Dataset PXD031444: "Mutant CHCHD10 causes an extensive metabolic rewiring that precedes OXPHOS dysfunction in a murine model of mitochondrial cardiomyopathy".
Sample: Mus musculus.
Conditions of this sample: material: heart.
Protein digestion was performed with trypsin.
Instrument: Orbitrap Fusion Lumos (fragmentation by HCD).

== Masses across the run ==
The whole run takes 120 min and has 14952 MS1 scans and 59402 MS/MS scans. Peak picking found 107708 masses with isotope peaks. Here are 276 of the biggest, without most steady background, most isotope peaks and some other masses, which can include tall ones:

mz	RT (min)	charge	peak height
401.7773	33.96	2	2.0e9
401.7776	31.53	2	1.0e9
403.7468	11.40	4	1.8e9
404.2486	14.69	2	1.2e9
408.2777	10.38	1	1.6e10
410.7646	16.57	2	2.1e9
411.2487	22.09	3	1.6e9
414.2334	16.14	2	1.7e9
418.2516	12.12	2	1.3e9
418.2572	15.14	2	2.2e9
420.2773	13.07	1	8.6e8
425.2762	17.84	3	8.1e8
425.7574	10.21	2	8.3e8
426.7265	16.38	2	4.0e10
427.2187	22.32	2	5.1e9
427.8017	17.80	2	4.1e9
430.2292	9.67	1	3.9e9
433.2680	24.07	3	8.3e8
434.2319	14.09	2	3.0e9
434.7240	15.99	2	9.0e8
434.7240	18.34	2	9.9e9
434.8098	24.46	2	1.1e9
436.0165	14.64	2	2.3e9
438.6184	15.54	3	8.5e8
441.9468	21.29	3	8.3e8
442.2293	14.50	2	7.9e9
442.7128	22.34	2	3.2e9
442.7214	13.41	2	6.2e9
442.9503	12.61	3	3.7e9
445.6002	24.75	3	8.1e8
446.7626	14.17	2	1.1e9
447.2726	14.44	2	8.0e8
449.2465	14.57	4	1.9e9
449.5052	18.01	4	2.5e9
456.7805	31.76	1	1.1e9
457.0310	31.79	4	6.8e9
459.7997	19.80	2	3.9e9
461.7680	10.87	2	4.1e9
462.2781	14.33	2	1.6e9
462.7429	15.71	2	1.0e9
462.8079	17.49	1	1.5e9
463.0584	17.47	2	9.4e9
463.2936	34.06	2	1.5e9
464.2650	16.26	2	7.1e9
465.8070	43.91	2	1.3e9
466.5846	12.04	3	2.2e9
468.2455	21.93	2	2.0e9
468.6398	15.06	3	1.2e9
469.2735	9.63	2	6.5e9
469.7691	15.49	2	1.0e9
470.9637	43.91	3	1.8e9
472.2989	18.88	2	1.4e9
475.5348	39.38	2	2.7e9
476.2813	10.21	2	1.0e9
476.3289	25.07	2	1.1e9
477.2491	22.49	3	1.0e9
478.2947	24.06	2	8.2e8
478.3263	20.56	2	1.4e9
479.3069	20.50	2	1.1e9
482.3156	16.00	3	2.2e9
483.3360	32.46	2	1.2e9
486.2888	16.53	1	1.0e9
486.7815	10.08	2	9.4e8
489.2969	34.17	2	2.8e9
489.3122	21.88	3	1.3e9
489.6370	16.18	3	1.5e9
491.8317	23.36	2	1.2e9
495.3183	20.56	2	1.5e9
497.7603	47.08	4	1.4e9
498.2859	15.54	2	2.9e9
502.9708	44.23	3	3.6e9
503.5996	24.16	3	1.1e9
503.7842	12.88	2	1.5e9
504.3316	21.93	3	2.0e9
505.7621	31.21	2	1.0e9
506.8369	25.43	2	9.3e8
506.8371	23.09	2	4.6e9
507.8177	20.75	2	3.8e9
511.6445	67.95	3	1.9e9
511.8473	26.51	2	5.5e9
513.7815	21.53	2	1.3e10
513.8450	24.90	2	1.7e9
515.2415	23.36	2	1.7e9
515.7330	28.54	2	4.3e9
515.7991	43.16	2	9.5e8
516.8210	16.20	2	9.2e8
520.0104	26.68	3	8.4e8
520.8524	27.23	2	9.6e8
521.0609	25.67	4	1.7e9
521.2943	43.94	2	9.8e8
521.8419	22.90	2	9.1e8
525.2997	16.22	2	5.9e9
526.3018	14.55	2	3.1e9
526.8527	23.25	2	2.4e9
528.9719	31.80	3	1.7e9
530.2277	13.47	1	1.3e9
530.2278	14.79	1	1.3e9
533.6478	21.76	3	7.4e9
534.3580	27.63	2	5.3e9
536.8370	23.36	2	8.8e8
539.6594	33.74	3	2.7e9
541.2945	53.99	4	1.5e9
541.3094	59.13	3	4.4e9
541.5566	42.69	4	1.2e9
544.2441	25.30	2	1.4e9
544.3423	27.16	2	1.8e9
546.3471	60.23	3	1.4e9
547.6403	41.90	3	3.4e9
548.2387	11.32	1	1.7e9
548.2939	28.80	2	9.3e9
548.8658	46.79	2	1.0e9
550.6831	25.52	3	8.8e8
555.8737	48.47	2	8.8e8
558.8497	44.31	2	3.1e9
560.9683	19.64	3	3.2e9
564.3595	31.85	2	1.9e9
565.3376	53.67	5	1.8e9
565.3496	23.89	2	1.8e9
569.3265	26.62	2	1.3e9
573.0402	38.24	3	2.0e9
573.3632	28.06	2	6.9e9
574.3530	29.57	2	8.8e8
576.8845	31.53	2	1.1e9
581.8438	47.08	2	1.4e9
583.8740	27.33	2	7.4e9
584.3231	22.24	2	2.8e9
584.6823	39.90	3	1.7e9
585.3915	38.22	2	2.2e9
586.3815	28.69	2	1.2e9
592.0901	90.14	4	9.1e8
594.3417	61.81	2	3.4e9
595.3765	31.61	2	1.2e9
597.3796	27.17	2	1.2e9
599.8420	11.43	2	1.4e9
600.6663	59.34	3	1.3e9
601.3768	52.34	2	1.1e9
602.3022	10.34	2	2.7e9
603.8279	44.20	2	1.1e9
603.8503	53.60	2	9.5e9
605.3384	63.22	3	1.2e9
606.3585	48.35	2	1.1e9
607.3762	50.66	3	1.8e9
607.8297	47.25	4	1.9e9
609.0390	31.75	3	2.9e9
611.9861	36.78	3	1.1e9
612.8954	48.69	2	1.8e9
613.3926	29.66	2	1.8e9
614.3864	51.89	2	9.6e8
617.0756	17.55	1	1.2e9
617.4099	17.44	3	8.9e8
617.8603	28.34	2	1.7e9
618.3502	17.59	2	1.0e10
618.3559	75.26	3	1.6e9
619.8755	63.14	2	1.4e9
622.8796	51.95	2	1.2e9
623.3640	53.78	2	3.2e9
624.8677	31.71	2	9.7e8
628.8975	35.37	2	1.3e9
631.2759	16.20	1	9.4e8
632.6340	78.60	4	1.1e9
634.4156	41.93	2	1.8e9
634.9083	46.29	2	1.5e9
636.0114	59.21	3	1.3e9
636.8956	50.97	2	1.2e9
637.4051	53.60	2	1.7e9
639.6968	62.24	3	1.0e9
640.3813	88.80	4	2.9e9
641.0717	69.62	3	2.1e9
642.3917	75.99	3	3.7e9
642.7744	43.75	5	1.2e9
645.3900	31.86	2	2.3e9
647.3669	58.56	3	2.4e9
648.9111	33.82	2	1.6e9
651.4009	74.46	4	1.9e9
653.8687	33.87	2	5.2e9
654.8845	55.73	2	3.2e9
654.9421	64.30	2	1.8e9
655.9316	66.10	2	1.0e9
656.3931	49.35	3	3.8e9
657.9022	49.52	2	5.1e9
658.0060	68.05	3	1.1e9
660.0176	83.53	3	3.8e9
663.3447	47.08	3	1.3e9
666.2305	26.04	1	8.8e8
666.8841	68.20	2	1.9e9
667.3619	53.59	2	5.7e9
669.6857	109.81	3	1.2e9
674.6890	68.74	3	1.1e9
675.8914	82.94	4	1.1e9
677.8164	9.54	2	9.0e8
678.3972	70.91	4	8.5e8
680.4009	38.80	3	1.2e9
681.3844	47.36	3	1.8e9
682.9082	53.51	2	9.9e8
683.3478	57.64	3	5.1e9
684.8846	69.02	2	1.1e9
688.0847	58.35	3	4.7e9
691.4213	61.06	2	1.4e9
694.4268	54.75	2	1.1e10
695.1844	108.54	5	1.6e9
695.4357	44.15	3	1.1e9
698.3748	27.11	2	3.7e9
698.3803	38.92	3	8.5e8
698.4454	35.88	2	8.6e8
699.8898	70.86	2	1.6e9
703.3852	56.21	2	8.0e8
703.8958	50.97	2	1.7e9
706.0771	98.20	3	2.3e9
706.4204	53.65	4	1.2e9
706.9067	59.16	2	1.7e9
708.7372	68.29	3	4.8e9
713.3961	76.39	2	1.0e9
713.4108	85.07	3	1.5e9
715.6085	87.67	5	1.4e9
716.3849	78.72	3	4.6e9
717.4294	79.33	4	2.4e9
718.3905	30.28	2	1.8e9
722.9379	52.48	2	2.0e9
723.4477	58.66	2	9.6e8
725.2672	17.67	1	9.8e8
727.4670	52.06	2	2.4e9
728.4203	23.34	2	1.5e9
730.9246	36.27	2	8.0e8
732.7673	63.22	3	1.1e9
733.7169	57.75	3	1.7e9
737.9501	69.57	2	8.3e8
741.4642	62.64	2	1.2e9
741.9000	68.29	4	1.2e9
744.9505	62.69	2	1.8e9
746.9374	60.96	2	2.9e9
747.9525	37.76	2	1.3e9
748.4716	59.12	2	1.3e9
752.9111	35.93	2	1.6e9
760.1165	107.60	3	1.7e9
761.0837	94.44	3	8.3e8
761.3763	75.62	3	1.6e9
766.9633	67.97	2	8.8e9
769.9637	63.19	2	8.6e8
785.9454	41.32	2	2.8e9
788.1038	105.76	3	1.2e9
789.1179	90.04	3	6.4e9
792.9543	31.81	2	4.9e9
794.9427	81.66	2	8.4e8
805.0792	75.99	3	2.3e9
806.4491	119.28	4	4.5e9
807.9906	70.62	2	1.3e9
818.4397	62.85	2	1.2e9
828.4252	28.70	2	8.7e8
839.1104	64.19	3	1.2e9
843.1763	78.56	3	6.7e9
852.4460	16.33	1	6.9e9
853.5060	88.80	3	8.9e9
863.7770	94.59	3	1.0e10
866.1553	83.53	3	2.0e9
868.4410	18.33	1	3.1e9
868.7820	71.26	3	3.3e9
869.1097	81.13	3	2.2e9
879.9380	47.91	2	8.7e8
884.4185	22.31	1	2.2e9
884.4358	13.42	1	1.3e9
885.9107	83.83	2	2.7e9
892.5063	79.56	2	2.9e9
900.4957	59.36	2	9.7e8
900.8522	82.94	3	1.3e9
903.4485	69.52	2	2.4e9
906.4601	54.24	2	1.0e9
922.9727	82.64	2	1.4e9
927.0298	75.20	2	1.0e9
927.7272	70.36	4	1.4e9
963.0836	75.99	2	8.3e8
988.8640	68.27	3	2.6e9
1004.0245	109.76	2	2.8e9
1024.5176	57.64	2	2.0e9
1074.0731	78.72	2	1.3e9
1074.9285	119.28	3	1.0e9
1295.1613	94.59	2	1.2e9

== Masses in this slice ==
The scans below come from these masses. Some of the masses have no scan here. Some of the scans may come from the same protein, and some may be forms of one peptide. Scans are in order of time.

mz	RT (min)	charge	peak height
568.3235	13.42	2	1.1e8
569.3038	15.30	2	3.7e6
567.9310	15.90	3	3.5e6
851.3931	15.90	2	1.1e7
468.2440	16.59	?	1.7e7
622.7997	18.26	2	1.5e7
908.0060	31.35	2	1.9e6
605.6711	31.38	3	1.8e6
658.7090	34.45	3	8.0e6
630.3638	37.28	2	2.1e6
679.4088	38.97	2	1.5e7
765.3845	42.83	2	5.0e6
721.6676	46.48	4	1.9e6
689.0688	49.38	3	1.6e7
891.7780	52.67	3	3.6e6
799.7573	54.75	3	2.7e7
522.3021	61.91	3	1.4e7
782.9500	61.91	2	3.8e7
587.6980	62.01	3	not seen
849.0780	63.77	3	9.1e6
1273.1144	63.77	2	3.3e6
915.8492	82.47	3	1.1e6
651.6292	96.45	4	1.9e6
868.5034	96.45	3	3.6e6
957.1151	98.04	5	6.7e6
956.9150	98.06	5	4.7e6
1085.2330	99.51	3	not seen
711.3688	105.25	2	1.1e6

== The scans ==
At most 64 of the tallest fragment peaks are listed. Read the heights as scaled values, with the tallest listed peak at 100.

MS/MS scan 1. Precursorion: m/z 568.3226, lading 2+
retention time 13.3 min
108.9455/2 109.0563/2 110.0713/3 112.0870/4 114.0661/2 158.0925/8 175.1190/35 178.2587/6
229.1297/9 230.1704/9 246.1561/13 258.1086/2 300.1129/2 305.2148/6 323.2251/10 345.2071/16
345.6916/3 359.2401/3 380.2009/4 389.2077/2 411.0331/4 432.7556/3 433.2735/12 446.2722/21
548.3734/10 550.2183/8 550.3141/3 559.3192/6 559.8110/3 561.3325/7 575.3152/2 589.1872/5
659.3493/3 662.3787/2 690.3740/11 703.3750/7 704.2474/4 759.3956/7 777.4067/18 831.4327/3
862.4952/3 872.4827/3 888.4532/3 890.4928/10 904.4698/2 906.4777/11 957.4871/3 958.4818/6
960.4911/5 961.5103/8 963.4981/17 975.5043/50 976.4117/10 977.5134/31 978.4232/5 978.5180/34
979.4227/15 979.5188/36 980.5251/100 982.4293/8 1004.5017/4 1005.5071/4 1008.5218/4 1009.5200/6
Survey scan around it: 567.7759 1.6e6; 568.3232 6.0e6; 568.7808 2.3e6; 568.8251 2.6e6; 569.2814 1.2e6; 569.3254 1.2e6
Marked peaks: 175.12 = y1 +R; 246.16 = y2 +A; 359.24 = y3 +L; 446.27 = y4 +S; 575.32 = y5 +E; 703.38 = y6 +Q; 433.27 = b1 +(tmtpro)-Q; 561.33 = b2 +Q; 690.37 = b3 +E; 777.41 = b4 +S; 890.49 = b5 +L; 158.09 = y1-NH3; 229.13 = y2-NH3; 759.40 = b4-H2O; 872.48 = b5-H2O; 662.38 = a3; 862.50 = a5; 559.32 = parent-H2O 2+; 559.81 = parent-NH3 2+; 112.09 = immonium R-NH3; 305.21 = tag ion
First choice: (tmtpro)-QQESLAR - very high
Source protein: 2-oxoisovalerate dehydrogenase subunit alpha, mitochondrial (Bckdha, P50136)

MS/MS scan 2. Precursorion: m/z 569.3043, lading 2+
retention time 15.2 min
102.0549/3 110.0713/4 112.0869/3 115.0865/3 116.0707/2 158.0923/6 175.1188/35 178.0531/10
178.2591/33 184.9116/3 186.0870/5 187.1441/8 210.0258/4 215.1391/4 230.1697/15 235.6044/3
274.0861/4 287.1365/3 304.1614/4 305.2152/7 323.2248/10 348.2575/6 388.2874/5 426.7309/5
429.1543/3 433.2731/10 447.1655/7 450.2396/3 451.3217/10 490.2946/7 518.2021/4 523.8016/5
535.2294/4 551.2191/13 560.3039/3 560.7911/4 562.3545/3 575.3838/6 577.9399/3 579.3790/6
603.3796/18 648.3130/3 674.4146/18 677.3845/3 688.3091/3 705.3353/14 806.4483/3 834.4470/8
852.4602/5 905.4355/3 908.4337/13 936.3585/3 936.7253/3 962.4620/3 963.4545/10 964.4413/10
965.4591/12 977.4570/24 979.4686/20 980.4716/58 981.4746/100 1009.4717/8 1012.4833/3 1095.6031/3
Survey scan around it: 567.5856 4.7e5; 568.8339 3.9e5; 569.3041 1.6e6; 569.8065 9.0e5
Marked peaks: 175.12 = y1 +R; 304.16 = y2 +E; 535.23 = y4 +AC(cam); 648.31 = y5 +L; 705.34 = y6 +G; 433.27 = b1 +(tmtpro)-Q; 490.29 = b2 +G; 603.38 = b3 +L; 674.41 = b4 +A; 834.45 = b5 +C(cam); 158.09 = y1-NH3; 287.14 = y2-NH3; 447.17 = y3-NH3; 518.20 = y4-NH3; 688.31 = y6-NH3; 575.38 = a3; 806.45 = a5; 560.30 = parent-H2O 2+; 560.79 = parent-NH3 2+; 102.05 = immonium E; 112.09 = immonium R-NH3; 305.22 = tag ion
First choice: (tmtpro)-QGLAC(cam)ER - very high
Source protein: Complement component C8 alpha chain (C8a, Q8K182)

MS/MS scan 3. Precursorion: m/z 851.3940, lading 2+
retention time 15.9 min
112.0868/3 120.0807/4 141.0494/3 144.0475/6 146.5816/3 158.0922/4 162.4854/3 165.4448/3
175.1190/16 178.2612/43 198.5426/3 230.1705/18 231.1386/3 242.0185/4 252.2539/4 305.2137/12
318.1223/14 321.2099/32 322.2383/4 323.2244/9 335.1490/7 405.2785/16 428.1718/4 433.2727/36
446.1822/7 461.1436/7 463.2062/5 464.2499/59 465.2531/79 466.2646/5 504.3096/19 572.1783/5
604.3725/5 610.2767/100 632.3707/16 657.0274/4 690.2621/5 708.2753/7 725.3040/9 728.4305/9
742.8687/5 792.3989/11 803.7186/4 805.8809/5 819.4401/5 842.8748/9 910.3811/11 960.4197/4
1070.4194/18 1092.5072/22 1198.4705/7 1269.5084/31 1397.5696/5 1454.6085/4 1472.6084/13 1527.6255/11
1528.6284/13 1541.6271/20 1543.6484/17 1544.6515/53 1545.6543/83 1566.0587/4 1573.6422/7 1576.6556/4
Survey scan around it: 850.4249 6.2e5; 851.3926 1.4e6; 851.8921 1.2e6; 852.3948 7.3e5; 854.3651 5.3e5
Marked peaks: 175.12 = y1 +R; 335.15 = y2 +C(cam); 463.21 = y3 +Q; 610.28 = y4 +F; 725.30 = y5 +D; 910.38 = y7 +GQ; 1070.42 = y8 +C(cam); 1198.47 = y9 +Q; 1269.51 = y10 +A; 433.27 = b1 +(tmtpro)-Q; 504.31 = b2 +A; 632.37 = b3 +Q; 792.40 = b4 +C(cam); 1092.51 = b7 +GQD; 158.09 = y1-NH3; 318.12 = y2-NH3; 446.18 = y3-NH3; 708.28 = y5-NH3; 405.28 = a1; 604.37 = a3; 842.87 = parent-NH3 2+; 461.14 = int. C(cam)GQD; 112.09 = immonium R-NH3; 120.08 = immonium F; 305.21 = tag ion
First choice: (tmtpro)-QAQC(cam)GQDFQC(cam)R - very high
Source protein: Complement component C8 alpha chain (C8a, Q8K182)

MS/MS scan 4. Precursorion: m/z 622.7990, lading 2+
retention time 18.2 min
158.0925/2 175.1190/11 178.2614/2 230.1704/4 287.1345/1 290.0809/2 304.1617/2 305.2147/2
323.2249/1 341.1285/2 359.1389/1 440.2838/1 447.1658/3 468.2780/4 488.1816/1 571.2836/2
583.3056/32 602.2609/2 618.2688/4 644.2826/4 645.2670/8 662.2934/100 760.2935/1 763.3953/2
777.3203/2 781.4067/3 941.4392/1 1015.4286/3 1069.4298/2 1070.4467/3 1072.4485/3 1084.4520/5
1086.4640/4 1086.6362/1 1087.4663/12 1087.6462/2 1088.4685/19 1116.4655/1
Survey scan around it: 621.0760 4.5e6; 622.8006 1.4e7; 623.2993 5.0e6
Marked peaks: 175.12 = y1 +R; 304.16 = y2 +E; 662.29 = y5 +PTC(cam); 777.32 = y6 +D; 468.28 = b1 +(tmtpro)-Y; 583.31 = b2 +D; 781.41 = b4 +PT; 941.44 = b5 +C(cam); 158.09 = y1-NH3; 287.13 = y2-NH3; 447.17 = y3-NH3; 644.28 = y5-H2O; 645.27 = y5-NH3; 760.29 = y6-NH3; 763.40 = b4-H2O; 440.28 = a1; 290.08 = int. C(cam)E; 341.13 = int. PTC(cam)-H2O; 359.14 = int. PTC(cam); 488.18 = int. PTC(cam)E; 305.21 = tag ion
First choice: (tmtpro)-YDPTC(cam)ER - very high
Source protein: Complement component C8 alpha chain (C8a, Q8K182)

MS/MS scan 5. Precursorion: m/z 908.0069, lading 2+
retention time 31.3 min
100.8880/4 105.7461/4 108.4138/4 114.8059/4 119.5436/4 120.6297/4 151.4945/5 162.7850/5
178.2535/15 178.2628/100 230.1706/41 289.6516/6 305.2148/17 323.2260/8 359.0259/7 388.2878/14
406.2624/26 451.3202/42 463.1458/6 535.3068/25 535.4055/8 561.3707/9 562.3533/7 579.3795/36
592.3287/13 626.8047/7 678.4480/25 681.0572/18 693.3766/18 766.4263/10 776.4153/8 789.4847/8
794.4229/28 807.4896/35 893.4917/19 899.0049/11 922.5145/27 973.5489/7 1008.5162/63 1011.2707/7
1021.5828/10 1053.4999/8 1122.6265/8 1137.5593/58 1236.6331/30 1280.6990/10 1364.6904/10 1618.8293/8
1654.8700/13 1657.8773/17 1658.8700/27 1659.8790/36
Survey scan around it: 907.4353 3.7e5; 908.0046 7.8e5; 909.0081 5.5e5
Marked peaks: 451.32 = y1 +K(tmtpro); 579.38 = y2 +Q; 678.45 = y3 +V; 807.49 = y4 +E; 922.51 = y5 +D; 1021.58 = y6 +V; 1122.63 = y7 +T; 1280.70 = y9 +GT; 406.26 = b1 +(tmtpro)-T; 535.31 = b2 +E; 592.33 = b3 +G; 693.38 = b4 +T; 794.42 = b5 +T; 893.49 = b6 +V; 1008.52 = b7 +D; 1137.56 = b8 +E; 1236.63 = b9 +V; 1364.69 = b10 +Q; 561.37 = y2-H2O; 562.35 = y2-NH3; 789.48 = y4-H2O; 776.42 = b5-H2O; 766.43 = a5; 899.00 = parent-H2O 2+; 305.21 = tag ion
First choice: (tmtpro)-TEGTTVDEVQK(tmtpro) - very high
Source protein: Complement component C8 alpha chain (C8a, Q8K182)

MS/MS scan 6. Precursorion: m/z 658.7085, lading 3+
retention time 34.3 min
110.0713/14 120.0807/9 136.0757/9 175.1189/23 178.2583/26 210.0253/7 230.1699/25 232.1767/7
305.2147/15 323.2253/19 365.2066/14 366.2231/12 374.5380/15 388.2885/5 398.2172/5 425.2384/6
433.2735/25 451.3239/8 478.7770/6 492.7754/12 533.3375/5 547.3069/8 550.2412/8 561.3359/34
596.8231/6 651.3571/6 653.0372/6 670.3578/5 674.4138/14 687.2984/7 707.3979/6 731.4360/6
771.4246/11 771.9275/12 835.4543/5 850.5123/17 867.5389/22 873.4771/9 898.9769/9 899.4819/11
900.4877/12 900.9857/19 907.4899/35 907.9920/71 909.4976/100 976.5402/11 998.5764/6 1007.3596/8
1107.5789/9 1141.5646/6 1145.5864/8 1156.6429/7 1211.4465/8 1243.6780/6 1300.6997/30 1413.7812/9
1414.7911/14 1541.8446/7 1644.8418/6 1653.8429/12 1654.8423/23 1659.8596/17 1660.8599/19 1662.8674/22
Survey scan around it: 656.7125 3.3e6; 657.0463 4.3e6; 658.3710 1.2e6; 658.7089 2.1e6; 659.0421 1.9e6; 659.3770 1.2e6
Marked peaks: 175.12 = y1 +R; 867.54 = y4 +PYK(tmtpro); 998.58 = y5 +M; 1156.64 = y7 +SA; 1243.68 = y8 +S; 1300.70 = y9 +G; 1413.78 = y10 +I; 707.40 = y10 2+; 1541.84 = y11 +Q; 771.42 = y11 2+; 433.27 = b1 +(tmtpro)-Q; 561.34 = b2 +Q; 674.41 = b3 +I; 731.44 = b4 +G; 976.54 = b7 +SSA; 1107.58 = b8 +M; 850.51 = y4-NH3; 533.34 = a2; 653.04 = parent-NH3 3+; 136.08 = immonium Y; 305.21 = tag ion; 771.93 = y11 2+ 13C; 1414.79 = y10 13C
First choice: (tmtpro)-QQIGSSAMPYK(tmtpro)R - very high
Source protein: Adenylosuccinate lyase (Adsl, P54822)

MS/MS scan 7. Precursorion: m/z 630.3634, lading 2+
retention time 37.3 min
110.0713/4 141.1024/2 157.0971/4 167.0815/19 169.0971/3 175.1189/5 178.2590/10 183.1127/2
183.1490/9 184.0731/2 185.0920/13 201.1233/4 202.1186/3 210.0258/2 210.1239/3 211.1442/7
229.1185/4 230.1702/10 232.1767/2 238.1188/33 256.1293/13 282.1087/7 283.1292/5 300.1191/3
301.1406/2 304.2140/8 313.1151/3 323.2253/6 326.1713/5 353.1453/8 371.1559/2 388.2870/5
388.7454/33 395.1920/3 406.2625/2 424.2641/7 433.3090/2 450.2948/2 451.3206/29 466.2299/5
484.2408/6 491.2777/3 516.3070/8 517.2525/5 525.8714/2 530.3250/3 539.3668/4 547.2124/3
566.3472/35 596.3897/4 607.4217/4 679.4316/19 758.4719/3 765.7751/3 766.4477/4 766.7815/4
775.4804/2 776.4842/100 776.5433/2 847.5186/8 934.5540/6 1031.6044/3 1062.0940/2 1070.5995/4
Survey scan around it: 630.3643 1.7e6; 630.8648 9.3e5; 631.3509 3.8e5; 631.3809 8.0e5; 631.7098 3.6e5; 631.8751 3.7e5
Marked peaks: 451.32 = y1 +K(tmtpro); 566.35 = y2 +D; 679.43 = y3 +L; 776.48 = y4 +P; 388.75 = y4 2+; 847.52 = y5 +A; 424.26 = y5 2+; 934.55 = y6 +S; 1031.60 = y7 +P; 516.31 = y7 2+; 229.12 = b2 +ID; 326.17 = b3 +P; 484.24 = b5 +SA; 433.31 = y1-H2O; 758.47 = y4-H2O; 395.19 = b4-H2O; 466.23 = b5-H2O; 201.12 = a2; 141.10 = int. AP-CO; 157.10 = int. PS-CO; 167.08 = int. PS-H2O; 169.10 = int. AP; 183.15 = int. PL-CO; 185.09 = int. PS; 211.14 = int. PL; 238.12 = int. PSA-H2O; 256.13 = int. PSA; 282.11 = int. DPS-H2O; 300.12 = int. DPS; 371.16 = int. DPSA
First choice: IDPSAPLDK(tmtpro) - very high
Source protein: Alcohol dehydrogenase class-3 (Adh5, P28474)

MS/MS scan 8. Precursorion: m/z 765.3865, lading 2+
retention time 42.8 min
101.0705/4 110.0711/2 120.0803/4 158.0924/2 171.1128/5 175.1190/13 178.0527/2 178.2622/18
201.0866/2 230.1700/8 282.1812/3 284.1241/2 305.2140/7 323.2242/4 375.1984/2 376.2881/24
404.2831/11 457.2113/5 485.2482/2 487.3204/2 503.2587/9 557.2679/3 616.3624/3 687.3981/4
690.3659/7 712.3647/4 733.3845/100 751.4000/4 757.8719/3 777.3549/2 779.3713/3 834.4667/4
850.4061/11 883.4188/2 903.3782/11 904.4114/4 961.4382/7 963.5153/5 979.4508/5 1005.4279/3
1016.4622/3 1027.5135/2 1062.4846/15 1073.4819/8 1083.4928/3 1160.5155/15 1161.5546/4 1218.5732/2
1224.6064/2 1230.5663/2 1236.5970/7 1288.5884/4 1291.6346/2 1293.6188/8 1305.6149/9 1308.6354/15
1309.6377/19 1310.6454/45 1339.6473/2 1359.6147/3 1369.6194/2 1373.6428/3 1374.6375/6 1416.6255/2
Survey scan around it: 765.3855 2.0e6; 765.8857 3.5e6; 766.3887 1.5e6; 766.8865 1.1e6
Marked peaks: 175.12 = y1 +R; 375.20 = y3 +AE; 503.26 = y4 +Q; 779.37 = y6 +FE; 850.41 = y7 +A; 979.45 = y8 +E; 404.28 = b1 +(tmtpro)-V; 751.40 = b4 +M(ox)EA; 1027.51 = b6 +FE; 158.09 = y1-NH3; 485.25 = y4-H2O; 961.44 = y8-H2O; 1062.48 = y9-CH4SO; 487.32 = b2-CH4SO; 616.36 = b3-CH4SO; 687.40 = b4-CH4SO; 733.38 = b4-H2O; 834.47 = b5-CH4SO; 963.52 = b6-CH4SO; 376.29 = a1; 101.07 = immonium Q; 120.08 = immonium F; 305.21 = tag ion
First choice: (tmtpro)-VM(ox)EAFEQAER - very high
Source protein: 2-oxoisovalerate dehydrogenase subunit alpha, mitochondrial (Bckdha, P50136)

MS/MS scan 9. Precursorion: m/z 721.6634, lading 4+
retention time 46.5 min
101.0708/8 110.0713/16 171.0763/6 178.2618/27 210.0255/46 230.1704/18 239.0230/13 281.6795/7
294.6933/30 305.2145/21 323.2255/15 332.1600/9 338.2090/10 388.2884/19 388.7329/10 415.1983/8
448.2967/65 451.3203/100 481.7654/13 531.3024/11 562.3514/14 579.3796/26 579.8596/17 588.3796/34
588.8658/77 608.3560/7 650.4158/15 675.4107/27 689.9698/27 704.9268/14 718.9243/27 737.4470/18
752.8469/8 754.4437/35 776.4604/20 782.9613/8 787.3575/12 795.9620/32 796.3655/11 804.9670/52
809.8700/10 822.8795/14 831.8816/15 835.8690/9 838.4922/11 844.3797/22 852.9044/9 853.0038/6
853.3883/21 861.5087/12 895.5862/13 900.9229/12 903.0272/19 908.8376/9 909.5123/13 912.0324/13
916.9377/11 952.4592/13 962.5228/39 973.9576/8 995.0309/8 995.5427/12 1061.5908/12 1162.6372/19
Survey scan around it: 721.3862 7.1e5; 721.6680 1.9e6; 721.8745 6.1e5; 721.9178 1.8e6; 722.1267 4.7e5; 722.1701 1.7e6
Marked peaks: 451.32 = y1 +K(tmtpro); 588.38 = y2 +H; 294.69 = y2 2+; 675.41 = y3 +S; 338.21 = y3 2+; 776.46 = y4 +T; 388.73 = y4 2+; 962.52 = y6 +GE; 481.77 = y6 2+; 1061.59 = y7 +V; 531.30 = y7 2+; 1162.64 = y8 +T; 995.03 = y16 2+; 895.59 = b3 +(tmtpro)-GTK(tmtpro); 448.30 = b3 2+; 588.87 = b6 2+ +PPS; 718.92 = b8 2+ +PY; 754.44 = b9 2+ +A; 804.97 = b10 2+ +T; 861.51 = b11 2+ +I; 912.03 = b12 2+ +T; 579.86 = b6-H2O 2+; 795.96 = b10-H2O 2+; 903.03 = b12-H2O 2+; 332.16 = int. PYA; 110.07 = immonium H; 305.21 = tag ion
First choice: (tmtpro)-GTK(tmtpro)PPSPYATITVGETSHK(tmtpro) - very high
Source protein: Extended synaptotagmin-1 (Esyt1, Q3U7R1)

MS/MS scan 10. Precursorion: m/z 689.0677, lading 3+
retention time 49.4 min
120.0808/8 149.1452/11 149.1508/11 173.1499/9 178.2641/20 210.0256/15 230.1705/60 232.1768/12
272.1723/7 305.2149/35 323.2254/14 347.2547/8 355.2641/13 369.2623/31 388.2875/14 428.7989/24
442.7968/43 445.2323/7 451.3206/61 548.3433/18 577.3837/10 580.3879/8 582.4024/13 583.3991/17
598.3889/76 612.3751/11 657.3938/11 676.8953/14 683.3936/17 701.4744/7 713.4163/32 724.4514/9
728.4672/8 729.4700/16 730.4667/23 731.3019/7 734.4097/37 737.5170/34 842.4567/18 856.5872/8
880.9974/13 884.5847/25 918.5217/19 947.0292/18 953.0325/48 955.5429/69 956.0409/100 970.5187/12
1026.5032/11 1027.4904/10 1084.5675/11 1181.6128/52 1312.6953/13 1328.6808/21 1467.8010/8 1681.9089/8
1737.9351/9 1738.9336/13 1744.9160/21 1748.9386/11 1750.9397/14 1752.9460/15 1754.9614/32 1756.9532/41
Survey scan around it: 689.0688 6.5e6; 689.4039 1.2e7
Marked peaks: 451.32 = y1 +K(tmtpro); 598.39 = y2 +F; 713.42 = y3 +D; 842.46 = y4 +E; 970.52 = y5 +Q; 1084.57 = y6 +N; 1181.61 = y7 +P; 1328.68 = y8 +F; 737.52 = b1 +(tmtpro)-K(tmtpro); 369.26 = b1 2+; 884.58 = b2 +F; 442.80 = b2 2+; 548.34 = b4 2+ +PN; 612.38 = b5 2+ +Q; 676.90 = b6 2+ +E; 1467.80 = b7 +D; 734.41 = b7 2+; 856.59 = a2; 683.39 = parent-NH3 3+; 731.30 = int. PNQEDF; 120.08 = immonium F; 305.21 = tag ion
First choice: (tmtpro)-K(tmtpro)FPNQEDFK(tmtpro) - very high
Source protein: 2-methoxy-6-polyprenyl-1,4-benzoquinol methylase, mitochondrial (Coq5, Q9CXI0)

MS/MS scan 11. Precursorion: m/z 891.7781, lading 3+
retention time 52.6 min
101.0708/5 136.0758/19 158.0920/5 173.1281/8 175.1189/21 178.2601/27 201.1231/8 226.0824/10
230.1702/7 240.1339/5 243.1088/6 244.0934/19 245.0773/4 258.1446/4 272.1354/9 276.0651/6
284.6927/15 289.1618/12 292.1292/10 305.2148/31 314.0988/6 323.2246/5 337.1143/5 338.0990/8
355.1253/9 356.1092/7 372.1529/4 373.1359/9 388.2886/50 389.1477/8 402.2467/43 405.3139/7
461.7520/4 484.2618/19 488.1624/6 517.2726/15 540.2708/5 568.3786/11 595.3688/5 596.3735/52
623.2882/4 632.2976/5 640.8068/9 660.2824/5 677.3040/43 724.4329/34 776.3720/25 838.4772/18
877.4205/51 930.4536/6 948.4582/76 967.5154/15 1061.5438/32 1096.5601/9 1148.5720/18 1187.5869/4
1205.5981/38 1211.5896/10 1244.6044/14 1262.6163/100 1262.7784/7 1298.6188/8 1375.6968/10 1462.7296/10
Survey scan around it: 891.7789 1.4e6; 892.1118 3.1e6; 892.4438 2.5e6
Marked peaks: 175.12 = y1 +R; 289.16 = y2 +N; 402.25 = y3 +I; 517.27 = y4 +D; 677.30 = y5 +C(cam); 776.37 = y6 +V; 877.42 = y7 +T; 948.46 = y8 +A; 1061.54 = y9 +L; 1148.57 = y10 +S; 1205.60 = y11 +G; 1262.62 = y12 +G; 1375.70 = y13 +L; 1462.73 = y14 +S; 596.37 = b2 +K(tmtpro)Y; 724.43 = b3 +Q; 838.48 = b4 +N; 967.52 = b5 +E; 484.26 = b5 2+; 1096.56 = b6 +E; 1211.59 = b7 +D; 1298.62 = b8 +S; 158.09 = y1-NH3; 272.14 = y2-NH3; 660.28 = y5-NH3; 930.45 = y8-H2O; 1187.59 = y11-H2O; 1244.60 = y12-H2O; 540.27 = b6-NH3 2+; 640.81 = b8-H2O 2+; 405.31 = a1; 568.38 = a2; 173.13 = int. SL-CO; 201.12 = int. SL; 226.08 = int. NE-H2O; 240.13 = int. SLG-H2O; 243.11 = int. QN; 244.09 = int. NE; 245.08 = int. ED; 258.14 = int. SLG; 276.07 = int. C(cam)D; 292.13 = int. YQ; 355.13 = int. NEE-H2O; 372.15 = int. QNE; 373.14 = int. NEE; 389.15 = int. C(cam)DI; 488.16 = int. NEED; 101.07 = immonium Q; 136.08 = immonium Y; 305.21 = tag ion
First choice: K(tmtpro)YQNEEDSLGGSLATVC(cam)DINR - very high
Source protein: 2-methoxy-6-polyprenyl-1,4-benzoquinol methylase, mitochondrial (Coq5, Q9CXI0)

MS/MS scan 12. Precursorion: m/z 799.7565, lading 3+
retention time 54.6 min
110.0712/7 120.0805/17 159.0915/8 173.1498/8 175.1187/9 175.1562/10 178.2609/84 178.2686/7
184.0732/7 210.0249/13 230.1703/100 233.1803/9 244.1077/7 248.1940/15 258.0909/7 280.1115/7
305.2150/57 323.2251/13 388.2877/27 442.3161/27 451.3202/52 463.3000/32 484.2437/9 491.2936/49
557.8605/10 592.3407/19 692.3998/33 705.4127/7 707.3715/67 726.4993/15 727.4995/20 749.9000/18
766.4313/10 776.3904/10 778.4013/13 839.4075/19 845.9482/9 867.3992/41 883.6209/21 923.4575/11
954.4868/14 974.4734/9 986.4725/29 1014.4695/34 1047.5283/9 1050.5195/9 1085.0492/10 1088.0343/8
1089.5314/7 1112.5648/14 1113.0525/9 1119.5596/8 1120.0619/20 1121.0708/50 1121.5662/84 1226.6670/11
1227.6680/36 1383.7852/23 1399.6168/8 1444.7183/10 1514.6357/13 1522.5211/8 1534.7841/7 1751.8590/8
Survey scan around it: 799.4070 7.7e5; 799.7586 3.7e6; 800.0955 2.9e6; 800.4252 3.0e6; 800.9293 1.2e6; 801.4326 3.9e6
Marked peaks: 451.32 = y1 +K(tmtpro); 883.62 = y2 +K(tmtpro); 442.32 = y2 2+; 1383.79 = y6; 692.40 = y6 2+; 845.95 = y8 2+ +C(cam)F; 491.29 = b1 +(tmtpro)-W; 592.34 = b2 +T; 707.37 = b3 +D; 867.40 = b4 +C(cam); 1014.47 = b5 +F; 1399.62 = b8 +PC(cam)Q; 1514.64 = b9 +D; 463.30 = a1; 839.41 = a4; 986.47 = a5; 120.08 = immonium F; 159.09 = immonium W; 305.22 = tag ion
First choice: (tmtpro)-WTDC(cam)FPC(cam)QDK(tmtpro)K(tmtpro) - very high
Source protein: Complement component C8 alpha chain (C8a, Q8K182)

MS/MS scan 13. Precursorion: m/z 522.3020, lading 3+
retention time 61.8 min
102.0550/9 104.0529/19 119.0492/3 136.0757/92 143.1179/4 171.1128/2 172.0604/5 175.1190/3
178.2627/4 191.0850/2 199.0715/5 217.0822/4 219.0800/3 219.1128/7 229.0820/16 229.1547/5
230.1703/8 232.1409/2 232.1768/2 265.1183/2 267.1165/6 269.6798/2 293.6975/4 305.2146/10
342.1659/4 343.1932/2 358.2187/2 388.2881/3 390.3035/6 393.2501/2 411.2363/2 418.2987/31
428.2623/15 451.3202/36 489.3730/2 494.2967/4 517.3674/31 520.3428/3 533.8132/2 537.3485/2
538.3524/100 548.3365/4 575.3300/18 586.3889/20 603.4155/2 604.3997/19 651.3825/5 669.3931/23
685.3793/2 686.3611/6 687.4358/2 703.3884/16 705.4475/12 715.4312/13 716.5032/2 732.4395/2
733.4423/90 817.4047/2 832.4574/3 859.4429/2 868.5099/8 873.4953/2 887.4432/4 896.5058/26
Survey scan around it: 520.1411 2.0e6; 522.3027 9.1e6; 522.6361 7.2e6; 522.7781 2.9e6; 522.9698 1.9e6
Marked peaks: 451.32 = y1 +K(tmtpro); 538.35 = y2 +S; 269.68 = y2 2+; 669.39 = y3 +M; 832.46 = y4 +Y; 418.30 = b1 +(tmtpro)-L; 517.37 = b2 +V; 604.40 = b3 +S; 733.44 = b4 +E; 896.51 = b5 +Y; 520.34 = y2-H2O; 651.38 = y3-H2O; 586.39 = b3-H2O; 715.43 = b4-H2O; 390.30 = a1; 489.37 = a2; 705.45 = a4; 868.51 = a5; 191.09 = int. MS-CO; 199.07 = int. SE-H2O; 217.08 = int. SE; 219.08 = int. MS; 102.06 = immonium E; 104.05 = immonium M; 136.08 = immonium Y; 305.21 = tag ion
First choice: (tmtpro)-LVSEYMSK(tmtpro) - very high
Source protein: Alcohol dehydrogenase class-3 (Adh5, P28474)

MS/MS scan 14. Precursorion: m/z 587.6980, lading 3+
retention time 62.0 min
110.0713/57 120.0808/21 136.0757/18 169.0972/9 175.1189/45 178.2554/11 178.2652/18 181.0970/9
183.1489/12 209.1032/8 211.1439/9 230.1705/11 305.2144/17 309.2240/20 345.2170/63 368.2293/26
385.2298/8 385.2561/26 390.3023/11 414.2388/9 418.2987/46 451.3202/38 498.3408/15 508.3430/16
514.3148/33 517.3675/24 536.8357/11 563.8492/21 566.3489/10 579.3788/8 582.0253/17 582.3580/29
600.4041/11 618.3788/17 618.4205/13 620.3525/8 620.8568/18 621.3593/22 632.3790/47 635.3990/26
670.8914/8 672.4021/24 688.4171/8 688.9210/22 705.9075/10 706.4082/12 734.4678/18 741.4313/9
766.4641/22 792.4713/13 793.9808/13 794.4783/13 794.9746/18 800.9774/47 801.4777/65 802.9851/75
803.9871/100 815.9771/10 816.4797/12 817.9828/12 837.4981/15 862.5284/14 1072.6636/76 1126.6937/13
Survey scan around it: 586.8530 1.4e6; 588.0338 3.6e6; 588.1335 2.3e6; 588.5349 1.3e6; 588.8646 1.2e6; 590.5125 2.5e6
Marked peaks: 175.12 = y1 +R; 385.26 = y3 +PL; 498.34 = y4 +L; 635.40 = y5 +H; 734.47 = y6 +V; 862.53 = y7 +Q; 1072.66 = y9 +PL; 536.84 = y9 2+; 672.40 = y11 2+ +RD; 418.30 = b1 +(tmtpro)-L; 345.22 = b3 2+ +RD; 514.31 = b6 2+ +PLQ; 1126.69 = b7 +V; 563.85 = b7 2+; 632.38 = b8 2+ +H; 688.92 = b9 2+ +L; 368.23 = y3-NH3; 618.38 = y5-NH3; 385.23 = b4-NH3 2+; 390.30 = a1; 582.03 = parent-NH3 3+; 183.15 = int. PL-CO; 211.14 = int. PL; 688.42 = int. PLQVHL; 110.07 = immonium H; 305.21 = tag ion; 582.36 = parent-NH3 3+ 13C
First choice: (tmtpro)-LRDPLQVHLPLR - very high
Source protein: Calcium uniporter protein, mitochondrial (Mcu, Q3UMR5)

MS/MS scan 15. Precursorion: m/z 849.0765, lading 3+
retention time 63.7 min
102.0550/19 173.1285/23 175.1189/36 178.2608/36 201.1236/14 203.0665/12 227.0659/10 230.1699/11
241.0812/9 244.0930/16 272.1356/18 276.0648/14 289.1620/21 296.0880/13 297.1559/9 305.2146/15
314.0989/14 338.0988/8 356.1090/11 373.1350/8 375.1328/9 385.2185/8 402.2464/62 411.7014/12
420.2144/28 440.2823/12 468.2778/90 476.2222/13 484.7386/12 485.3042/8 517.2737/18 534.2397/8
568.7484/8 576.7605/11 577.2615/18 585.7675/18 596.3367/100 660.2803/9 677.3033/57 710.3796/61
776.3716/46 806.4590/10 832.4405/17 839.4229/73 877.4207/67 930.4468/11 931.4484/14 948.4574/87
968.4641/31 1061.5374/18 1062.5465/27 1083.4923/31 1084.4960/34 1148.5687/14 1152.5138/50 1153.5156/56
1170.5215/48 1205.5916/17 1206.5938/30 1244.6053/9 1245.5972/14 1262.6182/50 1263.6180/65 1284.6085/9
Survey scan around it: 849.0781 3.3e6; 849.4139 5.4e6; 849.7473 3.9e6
Compared with scan 11, the neutral mass is about 128.10 Da lighter. The peaks in common include that scan's y5, y6, y7, y8, y9, y10, y11 and y12. Shifted by that mass: that scan's b2 to 468.28 (b1 here), b3 to 596.34 (b2 here), b4 to 710.38 (b3 here), b5 to 839.42 (b4 here), b6 to 968.46 (b5 here).
Marked peaks: 175.12 = y1 +R; 289.16 = y2 +N; 402.25 = y3 +I; 517.27 = y4 +D; 677.30 = y5 +C(cam); 776.37 = y6 +V; 877.42 = y7 +T; 948.46 = y8 +A; 1061.54 = y9 +L; 1148.57 = y10 +S; 1205.59 = y11 +G; 1262.62 = y12 +G; 468.28 = b1 +(tmtpro)-Y; 596.34 = b2 +Q; 710.38 = b3 +N; 839.42 = b4 +E; 968.46 = b5 +E; 1083.49 = b6 +D; 1170.52 = b7 +S; 272.14 = y2-NH3; 385.22 = y3-NH3; 660.28 = y5-NH3; 930.45 = y8-H2O; 1244.61 = y12-H2O; 1245.60 = y12-NH3; 1152.51 = b7-H2O; 440.28 = a1; 173.13 = int. SL-CO; 201.12 = int. SL; 203.07 = int. DS; 244.09 = int. NE; 276.06 = int. C(cam)D; 373.14 = int. NEE; 375.13 = int. VC(cam)D; 102.06 = immonium E; 305.21 = tag ion; 1084.50 = b6 13C; 1153.52 = b7-H2O 13C; 1263.62 = y12 13C
First choice: (tmtpro)-YQNEEDSLGGSLATVC(cam)DINR - very high
Source protein: 2-methoxy-6-polyprenyl-1,4-benzoquinol methylase, mitochondrial (Coq5, Q9CXI0)

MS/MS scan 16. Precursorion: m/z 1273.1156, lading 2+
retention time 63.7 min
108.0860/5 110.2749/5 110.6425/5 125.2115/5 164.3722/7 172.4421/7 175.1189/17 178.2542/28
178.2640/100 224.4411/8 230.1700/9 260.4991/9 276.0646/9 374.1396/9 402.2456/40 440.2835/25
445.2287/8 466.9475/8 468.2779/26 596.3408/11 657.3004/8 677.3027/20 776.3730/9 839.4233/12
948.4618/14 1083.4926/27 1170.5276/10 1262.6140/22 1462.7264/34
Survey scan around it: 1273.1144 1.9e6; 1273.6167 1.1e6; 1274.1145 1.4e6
The same neutral mass as scan 15, at another charge and at about the same time. Shared peaks include that scan's b6, b7, y1, y3, y5, y6, y8 and y12.
Marked peaks: 175.12 = y1 +R; 402.25 = y3 +IN; 677.30 = y5 +C(cam)D; 776.37 = y6 +V; 948.46 = y8 +AT; 1262.61 = y12; 1462.73 = y14 +SL; 468.28 = b1 +(tmtpro)-Y; 596.34 = b2 +Q; 839.42 = b4 +NE; 1083.49 = b6 +ED; 1170.53 = b7 +S; 440.28 = a1; 276.06 = int. C(cam)D
First choice: (tmtpro)-YQNEEDSLGGSLATVC(cam)DINR - very high
Source protein: 2-methoxy-6-polyprenyl-1,4-benzoquinol methylase, mitochondrial (Coq5, Q9CXI0)

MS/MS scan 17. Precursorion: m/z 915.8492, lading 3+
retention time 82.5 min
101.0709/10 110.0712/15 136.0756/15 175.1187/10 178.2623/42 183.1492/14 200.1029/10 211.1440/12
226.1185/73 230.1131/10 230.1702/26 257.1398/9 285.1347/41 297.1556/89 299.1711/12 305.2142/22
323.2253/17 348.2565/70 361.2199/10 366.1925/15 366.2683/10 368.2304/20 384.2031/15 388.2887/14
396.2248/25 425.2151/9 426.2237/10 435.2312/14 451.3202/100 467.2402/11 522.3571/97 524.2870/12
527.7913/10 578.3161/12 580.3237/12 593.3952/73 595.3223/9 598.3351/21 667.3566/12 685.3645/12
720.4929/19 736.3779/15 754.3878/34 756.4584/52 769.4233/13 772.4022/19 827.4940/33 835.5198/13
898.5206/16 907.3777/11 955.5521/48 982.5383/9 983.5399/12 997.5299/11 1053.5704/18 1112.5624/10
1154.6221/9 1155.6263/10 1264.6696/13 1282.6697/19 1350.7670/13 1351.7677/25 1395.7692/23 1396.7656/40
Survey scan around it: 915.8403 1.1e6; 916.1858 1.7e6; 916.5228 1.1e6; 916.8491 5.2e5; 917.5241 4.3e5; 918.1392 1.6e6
Marked peaks: 451.32 = y1 +K(tmtpro); 522.36 = y2 +A; 593.40 = y3 +A; 756.46 = y4 +Y; 827.49 = y5 +A; 955.55 = y7 +GA; 1350.77 = y11; 285.13 = b2 +HF; 384.20 = b3 +V; 598.34 = b5 +TI; 685.36 = b6 +S; 772.40 = b7 +S; 435.23 = b8 2+ +P; 982.54 = b9 +L; 1053.57 = b10 +A; 1154.62 = b11 +T; 1282.67 = b12 +Q; 1395.77 = b13 +I; 366.19 = b3-H2O; 467.24 = b4-H2O; 580.32 = b5-H2O; 667.36 = b6-H2O; 754.39 = b7-H2O; 426.22 = b8-H2O 2+; 1264.67 = b12-H2O; 257.14 = a2; 183.15 = int. PL-CO; 200.10 = int. QA; 211.14 = int. PL; 226.12 = int. PQ; 230.11 = int. TQ; 297.16 = int. PQA; 299.17 = int. QAV; 396.22 = int. PQAV; 101.07 = immonium Q; 110.07 = immonium H; 136.08 = immonium Y; 305.21 = tag ion; 1155.63 = b11 13C
First choice: HFVTISSPLATQIPQAVGAAYAAK(tmtpro) - very high
Source protein: 2-oxoisovalerate dehydrogenase subunit alpha, mitochondrial (Bckdha, P50136)

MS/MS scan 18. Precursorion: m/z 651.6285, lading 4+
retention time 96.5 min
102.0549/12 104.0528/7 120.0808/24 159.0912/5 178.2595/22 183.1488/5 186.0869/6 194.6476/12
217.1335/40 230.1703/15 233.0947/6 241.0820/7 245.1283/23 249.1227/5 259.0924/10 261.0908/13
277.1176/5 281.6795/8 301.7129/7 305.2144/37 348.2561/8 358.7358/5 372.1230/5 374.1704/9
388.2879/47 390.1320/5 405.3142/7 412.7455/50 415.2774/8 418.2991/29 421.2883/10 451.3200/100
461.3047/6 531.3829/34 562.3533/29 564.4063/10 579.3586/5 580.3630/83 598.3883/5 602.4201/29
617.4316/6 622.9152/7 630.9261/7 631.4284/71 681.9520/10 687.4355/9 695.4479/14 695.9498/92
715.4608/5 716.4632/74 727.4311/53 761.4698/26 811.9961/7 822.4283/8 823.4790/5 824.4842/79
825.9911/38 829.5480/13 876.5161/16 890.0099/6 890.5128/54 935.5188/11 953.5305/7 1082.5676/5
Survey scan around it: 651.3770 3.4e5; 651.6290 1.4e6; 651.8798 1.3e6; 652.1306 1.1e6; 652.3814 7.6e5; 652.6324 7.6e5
Marked peaks: 451.32 = y1 +K(tmtpro); 580.36 = y2 +E; 727.43 = y3 +F; 824.48 = y4 +P; 412.75 = y4 2+; 953.53 = y5 +E; 1082.57 = y6 +E; 418.30 = b1 +(tmtpro)-L; 531.38 = b2 +L; 602.42 = b3 +A; 716.46 = b4 +N; 829.55 = b5 +L; 631.43 = b6 2+ +K(tmtpro); 695.95 = b7 2+ +E; 761.47 = b8 2+ +M; 825.99 = b9 2+ +E; 890.51 = b10 2+ +E; 562.35 = y2-H2O; 281.68 = y2-H2O 2+; 935.52 = y5-H2O; 622.92 = b6-NH3 2+; 687.44 = b7-NH3 2+; 186.09 = int. AN; 217.13 = int. PF-CO; 233.09 = int. EM-CO; 241.08 = int. EE-H2O; 245.13 = int. PF; 249.12 = int. FE-CO; 259.09 = int. EE; 261.09 = int. EM; 277.12 = int. FE; 372.12 = int. EME-H2O; 374.17 = int. EPF; 390.13 = int. EME; 102.05 = immonium E; 104.05 = immonium M; 120.08 = immonium F; 305.21 = tag ion
First choice: (tmtpro)-LLANLK(tmtpro)EMEEPFEK(tmtpro) - very high
Source protein: Adenylosuccinate lyase (Adsl, P54822)

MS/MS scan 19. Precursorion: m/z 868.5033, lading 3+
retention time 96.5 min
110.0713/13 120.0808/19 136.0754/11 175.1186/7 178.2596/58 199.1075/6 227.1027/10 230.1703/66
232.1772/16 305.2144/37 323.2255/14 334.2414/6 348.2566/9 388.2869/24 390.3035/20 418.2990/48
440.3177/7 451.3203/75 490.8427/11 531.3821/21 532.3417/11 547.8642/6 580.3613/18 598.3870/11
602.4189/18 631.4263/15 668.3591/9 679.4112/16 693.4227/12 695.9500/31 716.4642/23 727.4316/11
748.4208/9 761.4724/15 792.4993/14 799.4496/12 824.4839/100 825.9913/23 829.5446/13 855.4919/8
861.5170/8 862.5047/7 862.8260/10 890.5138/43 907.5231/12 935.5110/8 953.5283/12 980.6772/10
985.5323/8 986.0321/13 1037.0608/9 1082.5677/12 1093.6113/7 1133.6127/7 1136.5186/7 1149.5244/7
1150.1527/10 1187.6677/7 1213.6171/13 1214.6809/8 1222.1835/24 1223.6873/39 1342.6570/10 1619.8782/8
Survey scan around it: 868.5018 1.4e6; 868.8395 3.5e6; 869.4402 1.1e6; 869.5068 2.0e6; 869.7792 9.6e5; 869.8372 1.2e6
Same neutral mass as scan 18, at another charge and at about the same time. The peaks in common include scan 18's b9 2+, b10 2+, y1, y2, y3, y4, y5 and y6.
Marked peaks: 451.32 = y1 +K(tmtpro); 580.36 = y2 +E; 727.43 = y3 +F; 824.48 = y4 +P; 953.53 = y5 +E; 1082.57 = y6 +E; 1213.62 = y7 +M; 1342.66 = y8 +E; 1037.06 = y12 2+; 1093.61 = y13 2+ +L; 418.30 = b1 +(tmtpro)-L; 531.38 = b2 +L; 602.42 = b3 +A; 716.46 = b4 +N; 829.54 = b5 +L; 631.43 = b6 2+ +K(tmtpro); 695.95 = b7 2+ +E; 761.47 = b8 2+ +M; 825.99 = b9 2+ +E; 890.51 = b10 2+ +E; 935.51 = y5-H2O; 390.30 = a1; 862.50 = parent-H2O 3+; 862.83 = parent-NH3 3+; 199.11 = int. EP-CO; 227.10 = int. EP; 120.08 = immonium F; 305.21 = tag ion
First choice: (tmtpro)-LLANLK(tmtpro)EMEEPFEK(tmtpro) - very high
Source protein: Adenylosuccinate lyase (Adsl, P54822)

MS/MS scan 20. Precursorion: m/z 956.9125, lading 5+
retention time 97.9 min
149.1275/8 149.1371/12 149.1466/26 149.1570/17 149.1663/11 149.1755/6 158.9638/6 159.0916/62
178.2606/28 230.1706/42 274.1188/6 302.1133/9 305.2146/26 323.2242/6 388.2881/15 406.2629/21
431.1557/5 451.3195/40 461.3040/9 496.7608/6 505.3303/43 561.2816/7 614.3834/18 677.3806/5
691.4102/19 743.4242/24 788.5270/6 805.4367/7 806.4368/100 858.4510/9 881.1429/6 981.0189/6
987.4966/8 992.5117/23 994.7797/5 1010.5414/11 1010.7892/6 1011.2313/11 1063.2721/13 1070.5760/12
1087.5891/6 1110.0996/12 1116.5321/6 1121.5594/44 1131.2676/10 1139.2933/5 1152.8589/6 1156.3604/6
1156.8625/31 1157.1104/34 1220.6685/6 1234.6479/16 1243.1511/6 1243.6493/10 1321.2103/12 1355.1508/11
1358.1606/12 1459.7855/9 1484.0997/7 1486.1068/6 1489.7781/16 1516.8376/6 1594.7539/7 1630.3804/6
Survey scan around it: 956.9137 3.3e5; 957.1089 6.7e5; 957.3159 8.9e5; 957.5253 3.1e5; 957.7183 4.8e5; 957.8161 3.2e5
Marked peaks: 451.32 = y1 +K(tmtpro); 614.38 = y2 +Y; 743.42 = y3 +E; 858.45 = y4 +D; 987.50 = y5 +E; 1116.53 = y6 +E; 981.02 = y11 2+; 1321.21 = y16 2+; 881.14 = y16 3+; 1139.29 = y20 3+; 1220.67 = y22 3+ +LM; 406.26 = b1 +(tmtpro)-T; 505.33 = b2 +V; 691.41 = b3 +W; 806.44 = b4 +D; 992.51 = b5 +W; 1121.56 = b6 +E; 1234.65 = b7 +L; 1594.75 = b10 +MND; 1070.58 = b12 2+ +IK(tmtpro); 1110.10 = b13-H2O 2+; 274.12 = int. WD-CO; 302.11 = int. WD; 431.16 = int. DWE; 159.09 = immonium W; 305.21 = tag ion
First choice: (tmtpro)-TVWDWELMNDIK(tmtpro)PIWQRPSK(tmtpro)EVEEDEYK(tmtpro) - very high
Source protein: Endoplasmin (Hsp90b1, P08113)

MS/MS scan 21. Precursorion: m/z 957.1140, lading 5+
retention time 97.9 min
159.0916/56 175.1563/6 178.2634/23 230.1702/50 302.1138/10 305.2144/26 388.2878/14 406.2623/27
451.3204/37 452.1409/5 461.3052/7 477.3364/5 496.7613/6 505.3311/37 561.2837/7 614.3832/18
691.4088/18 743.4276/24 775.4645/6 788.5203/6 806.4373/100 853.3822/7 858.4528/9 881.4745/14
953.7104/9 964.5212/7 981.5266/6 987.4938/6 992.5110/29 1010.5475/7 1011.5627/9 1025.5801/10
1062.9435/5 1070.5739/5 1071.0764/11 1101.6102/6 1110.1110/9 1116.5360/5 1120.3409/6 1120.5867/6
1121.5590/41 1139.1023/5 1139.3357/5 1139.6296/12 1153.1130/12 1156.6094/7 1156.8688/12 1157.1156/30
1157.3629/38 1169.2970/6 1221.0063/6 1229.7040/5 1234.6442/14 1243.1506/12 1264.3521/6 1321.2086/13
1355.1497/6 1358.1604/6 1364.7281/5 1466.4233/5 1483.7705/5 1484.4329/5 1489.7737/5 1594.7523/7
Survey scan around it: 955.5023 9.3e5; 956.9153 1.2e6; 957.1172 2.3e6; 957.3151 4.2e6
Marked peaks: 451.32 = y1 +K(tmtpro); 614.38 = y2 +Y; 743.43 = y3 +E; 858.45 = y4 +D; 987.49 = y5 +E; 1116.54 = y6 +E; 1321.21 = y16 2+; 1062.94 = y18 3+ +IK(tmtpro); 406.26 = b1 +(tmtpro)-T; 505.33 = b2 +V; 691.41 = b3 +W; 806.44 = b4 +D; 992.51 = b5 +W; 1121.56 = b6 +E; 1234.64 = b7 +L; 1594.75 = b10 +MND; 1070.57 = b12 2+ +IK(tmtpro); 477.34 = a2; 964.52 = a5; 302.11 = int. WD; 775.46 = int. NDIK(tmtpro); 159.09 = immonium W; 305.21 = tag ion; 1071.08 = b12 2+ 13C
First choice: (tmtpro)-TVWDWELMNDIK(tmtpro)PIWQRPSK(tmtpro)EVEEDEYK(tmtpro) as its M+1 isotope - high
Source protein: Endoplasmin (Hsp90b1, P08113)

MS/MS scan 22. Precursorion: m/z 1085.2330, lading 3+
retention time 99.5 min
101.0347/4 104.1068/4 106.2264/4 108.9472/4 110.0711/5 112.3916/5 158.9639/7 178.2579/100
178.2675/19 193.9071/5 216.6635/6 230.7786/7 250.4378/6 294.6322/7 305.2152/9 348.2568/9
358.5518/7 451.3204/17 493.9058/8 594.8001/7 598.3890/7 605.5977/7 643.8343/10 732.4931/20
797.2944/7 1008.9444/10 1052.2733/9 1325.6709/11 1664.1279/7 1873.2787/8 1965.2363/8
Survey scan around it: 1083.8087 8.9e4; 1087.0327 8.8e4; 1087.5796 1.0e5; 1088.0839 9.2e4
Marked peaks: nothing assigned
First choice: no reliable match

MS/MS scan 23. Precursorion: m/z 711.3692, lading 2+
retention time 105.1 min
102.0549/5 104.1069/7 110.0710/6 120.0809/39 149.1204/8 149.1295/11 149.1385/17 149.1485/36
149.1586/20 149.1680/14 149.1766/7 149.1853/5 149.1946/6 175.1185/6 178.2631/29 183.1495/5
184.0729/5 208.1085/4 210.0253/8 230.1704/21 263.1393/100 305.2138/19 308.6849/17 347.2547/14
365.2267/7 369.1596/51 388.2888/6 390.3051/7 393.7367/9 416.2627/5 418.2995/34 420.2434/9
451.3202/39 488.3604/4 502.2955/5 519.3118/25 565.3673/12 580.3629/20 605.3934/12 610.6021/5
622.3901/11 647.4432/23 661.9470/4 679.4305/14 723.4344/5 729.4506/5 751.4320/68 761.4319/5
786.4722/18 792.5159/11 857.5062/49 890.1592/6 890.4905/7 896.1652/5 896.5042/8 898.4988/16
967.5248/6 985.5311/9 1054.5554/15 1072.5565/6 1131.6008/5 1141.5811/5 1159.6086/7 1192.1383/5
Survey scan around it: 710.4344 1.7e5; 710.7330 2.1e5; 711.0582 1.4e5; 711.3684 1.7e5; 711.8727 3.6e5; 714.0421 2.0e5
Marked peaks: nothing assigned
First choice: unidentified

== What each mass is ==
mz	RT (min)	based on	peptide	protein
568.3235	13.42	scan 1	(tmtpro)-QQESLAR	Bckdha
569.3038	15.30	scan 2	(tmtpro)-QGLAC(cam)ER	C8a
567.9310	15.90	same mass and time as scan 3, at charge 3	(tmtpro)-QAQC(cam)GQDFQC(cam)R	C8a
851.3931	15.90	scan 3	(tmtpro)-QAQC(cam)GQDFQC(cam)R	C8a
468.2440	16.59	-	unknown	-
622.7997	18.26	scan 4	(tmtpro)-YDPTC(cam)ER	C8a
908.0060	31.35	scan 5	(tmtpro)-TEGTTVDEVQK(tmtpro)	C8a
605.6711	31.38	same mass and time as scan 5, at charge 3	(tmtpro)-TEGTTVDEVQK(tmtpro)	C8a
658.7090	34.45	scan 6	(tmtpro)-QQIGSSAMPYK(tmtpro)R	Adsl
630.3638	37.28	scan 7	IDPSAPLDK(tmtpro)	Adh5
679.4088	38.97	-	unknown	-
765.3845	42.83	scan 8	(tmtpro)-VM(ox)EAFEQAER	Bckdha
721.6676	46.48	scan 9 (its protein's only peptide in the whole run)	(tmtpro)-GTK(tmtpro)PPSPYATITVGETSHK(tmtpro)	Esyt1 (rests on one peptide)
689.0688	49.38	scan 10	(tmtpro)-K(tmtpro)FPNQEDFK(tmtpro)	Coq5
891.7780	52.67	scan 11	K(tmtpro)YQNEEDSLGGSLATVC(cam)DINR	Coq5
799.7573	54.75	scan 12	(tmtpro)-WTDC(cam)FPC(cam)QDK(tmtpro)K(tmtpro)	C8a
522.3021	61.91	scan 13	(tmtpro)-LVSEYMSK(tmtpro)	Adh5
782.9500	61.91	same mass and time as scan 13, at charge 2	(tmtpro)-LVSEYMSK(tmtpro)	Adh5
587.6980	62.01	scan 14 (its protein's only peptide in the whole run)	(tmtpro)-LRDPLQVHLPLR	Mcu (rests on one peptide)
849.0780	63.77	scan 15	(tmtpro)-YQNEEDSLGGSLATVC(cam)DINR	Coq5
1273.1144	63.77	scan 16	(tmtpro)-YQNEEDSLGGSLATVC(cam)DINR	Coq5
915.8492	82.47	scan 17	HFVTISSPLATQIPQAVGAAYAAK(tmtpro)	Bckdha
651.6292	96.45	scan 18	(tmtpro)-LLANLK(tmtpro)EMEEPFEK(tmtpro)	Adsl
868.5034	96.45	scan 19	(tmtpro)-LLANLK(tmtpro)EMEEPFEK(tmtpro)	Adsl
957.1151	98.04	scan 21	(tmtpro)-TVWDWELMNDIK(tmtpro)PIWQRPSK(tmtpro)EVEEDEYK(tmtpro) as its M+1 isotope	Hsp90b1
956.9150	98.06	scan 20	(tmtpro)-TVWDWELMNDIK(tmtpro)PIWQRPSK(tmtpro)EVEEDEYK(tmtpro)	Hsp90b1
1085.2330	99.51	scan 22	unknown	-
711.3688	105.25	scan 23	unknown	-

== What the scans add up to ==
- Scans 1, 8 and 17: 3 peptides of 2-oxoisovalerate dehydrogenase subunit alpha, mitochondrial (Bckdha, P50136). These scans cover residues 198-221, 387-396 and 420-426 of its 442 residues.
- Scans 2, 3, 4, 5 and 12: 5 peptides of Complement component C8 alpha chain (C8a, Q8K182). These scans cover residues 47-57, 93-103, 190-196, 364-374 and 524-530 of its 587 residues.
- Scans 6, 18 and 19: 2 peptides of Adenylosuccinate lyase (Adsl, P54822). These scans cover residues 271-296 of its 484 residues.
- Scans 7 and 13: 2 peptides of Alcohol dehydrogenase class-3 (Adh5, P28474). These scans cover residues 160-168 and 331-338 of its 374 residues.
- Scans 10, 11, 15 and 16: 3 peptides of 2-methoxy-6-polyprenyl-1,4-benzoquinol methylase, mitochondrial (Coq5, Q9CXI0). These scans cover residues 154-174 and 290-298 of its 327 residues.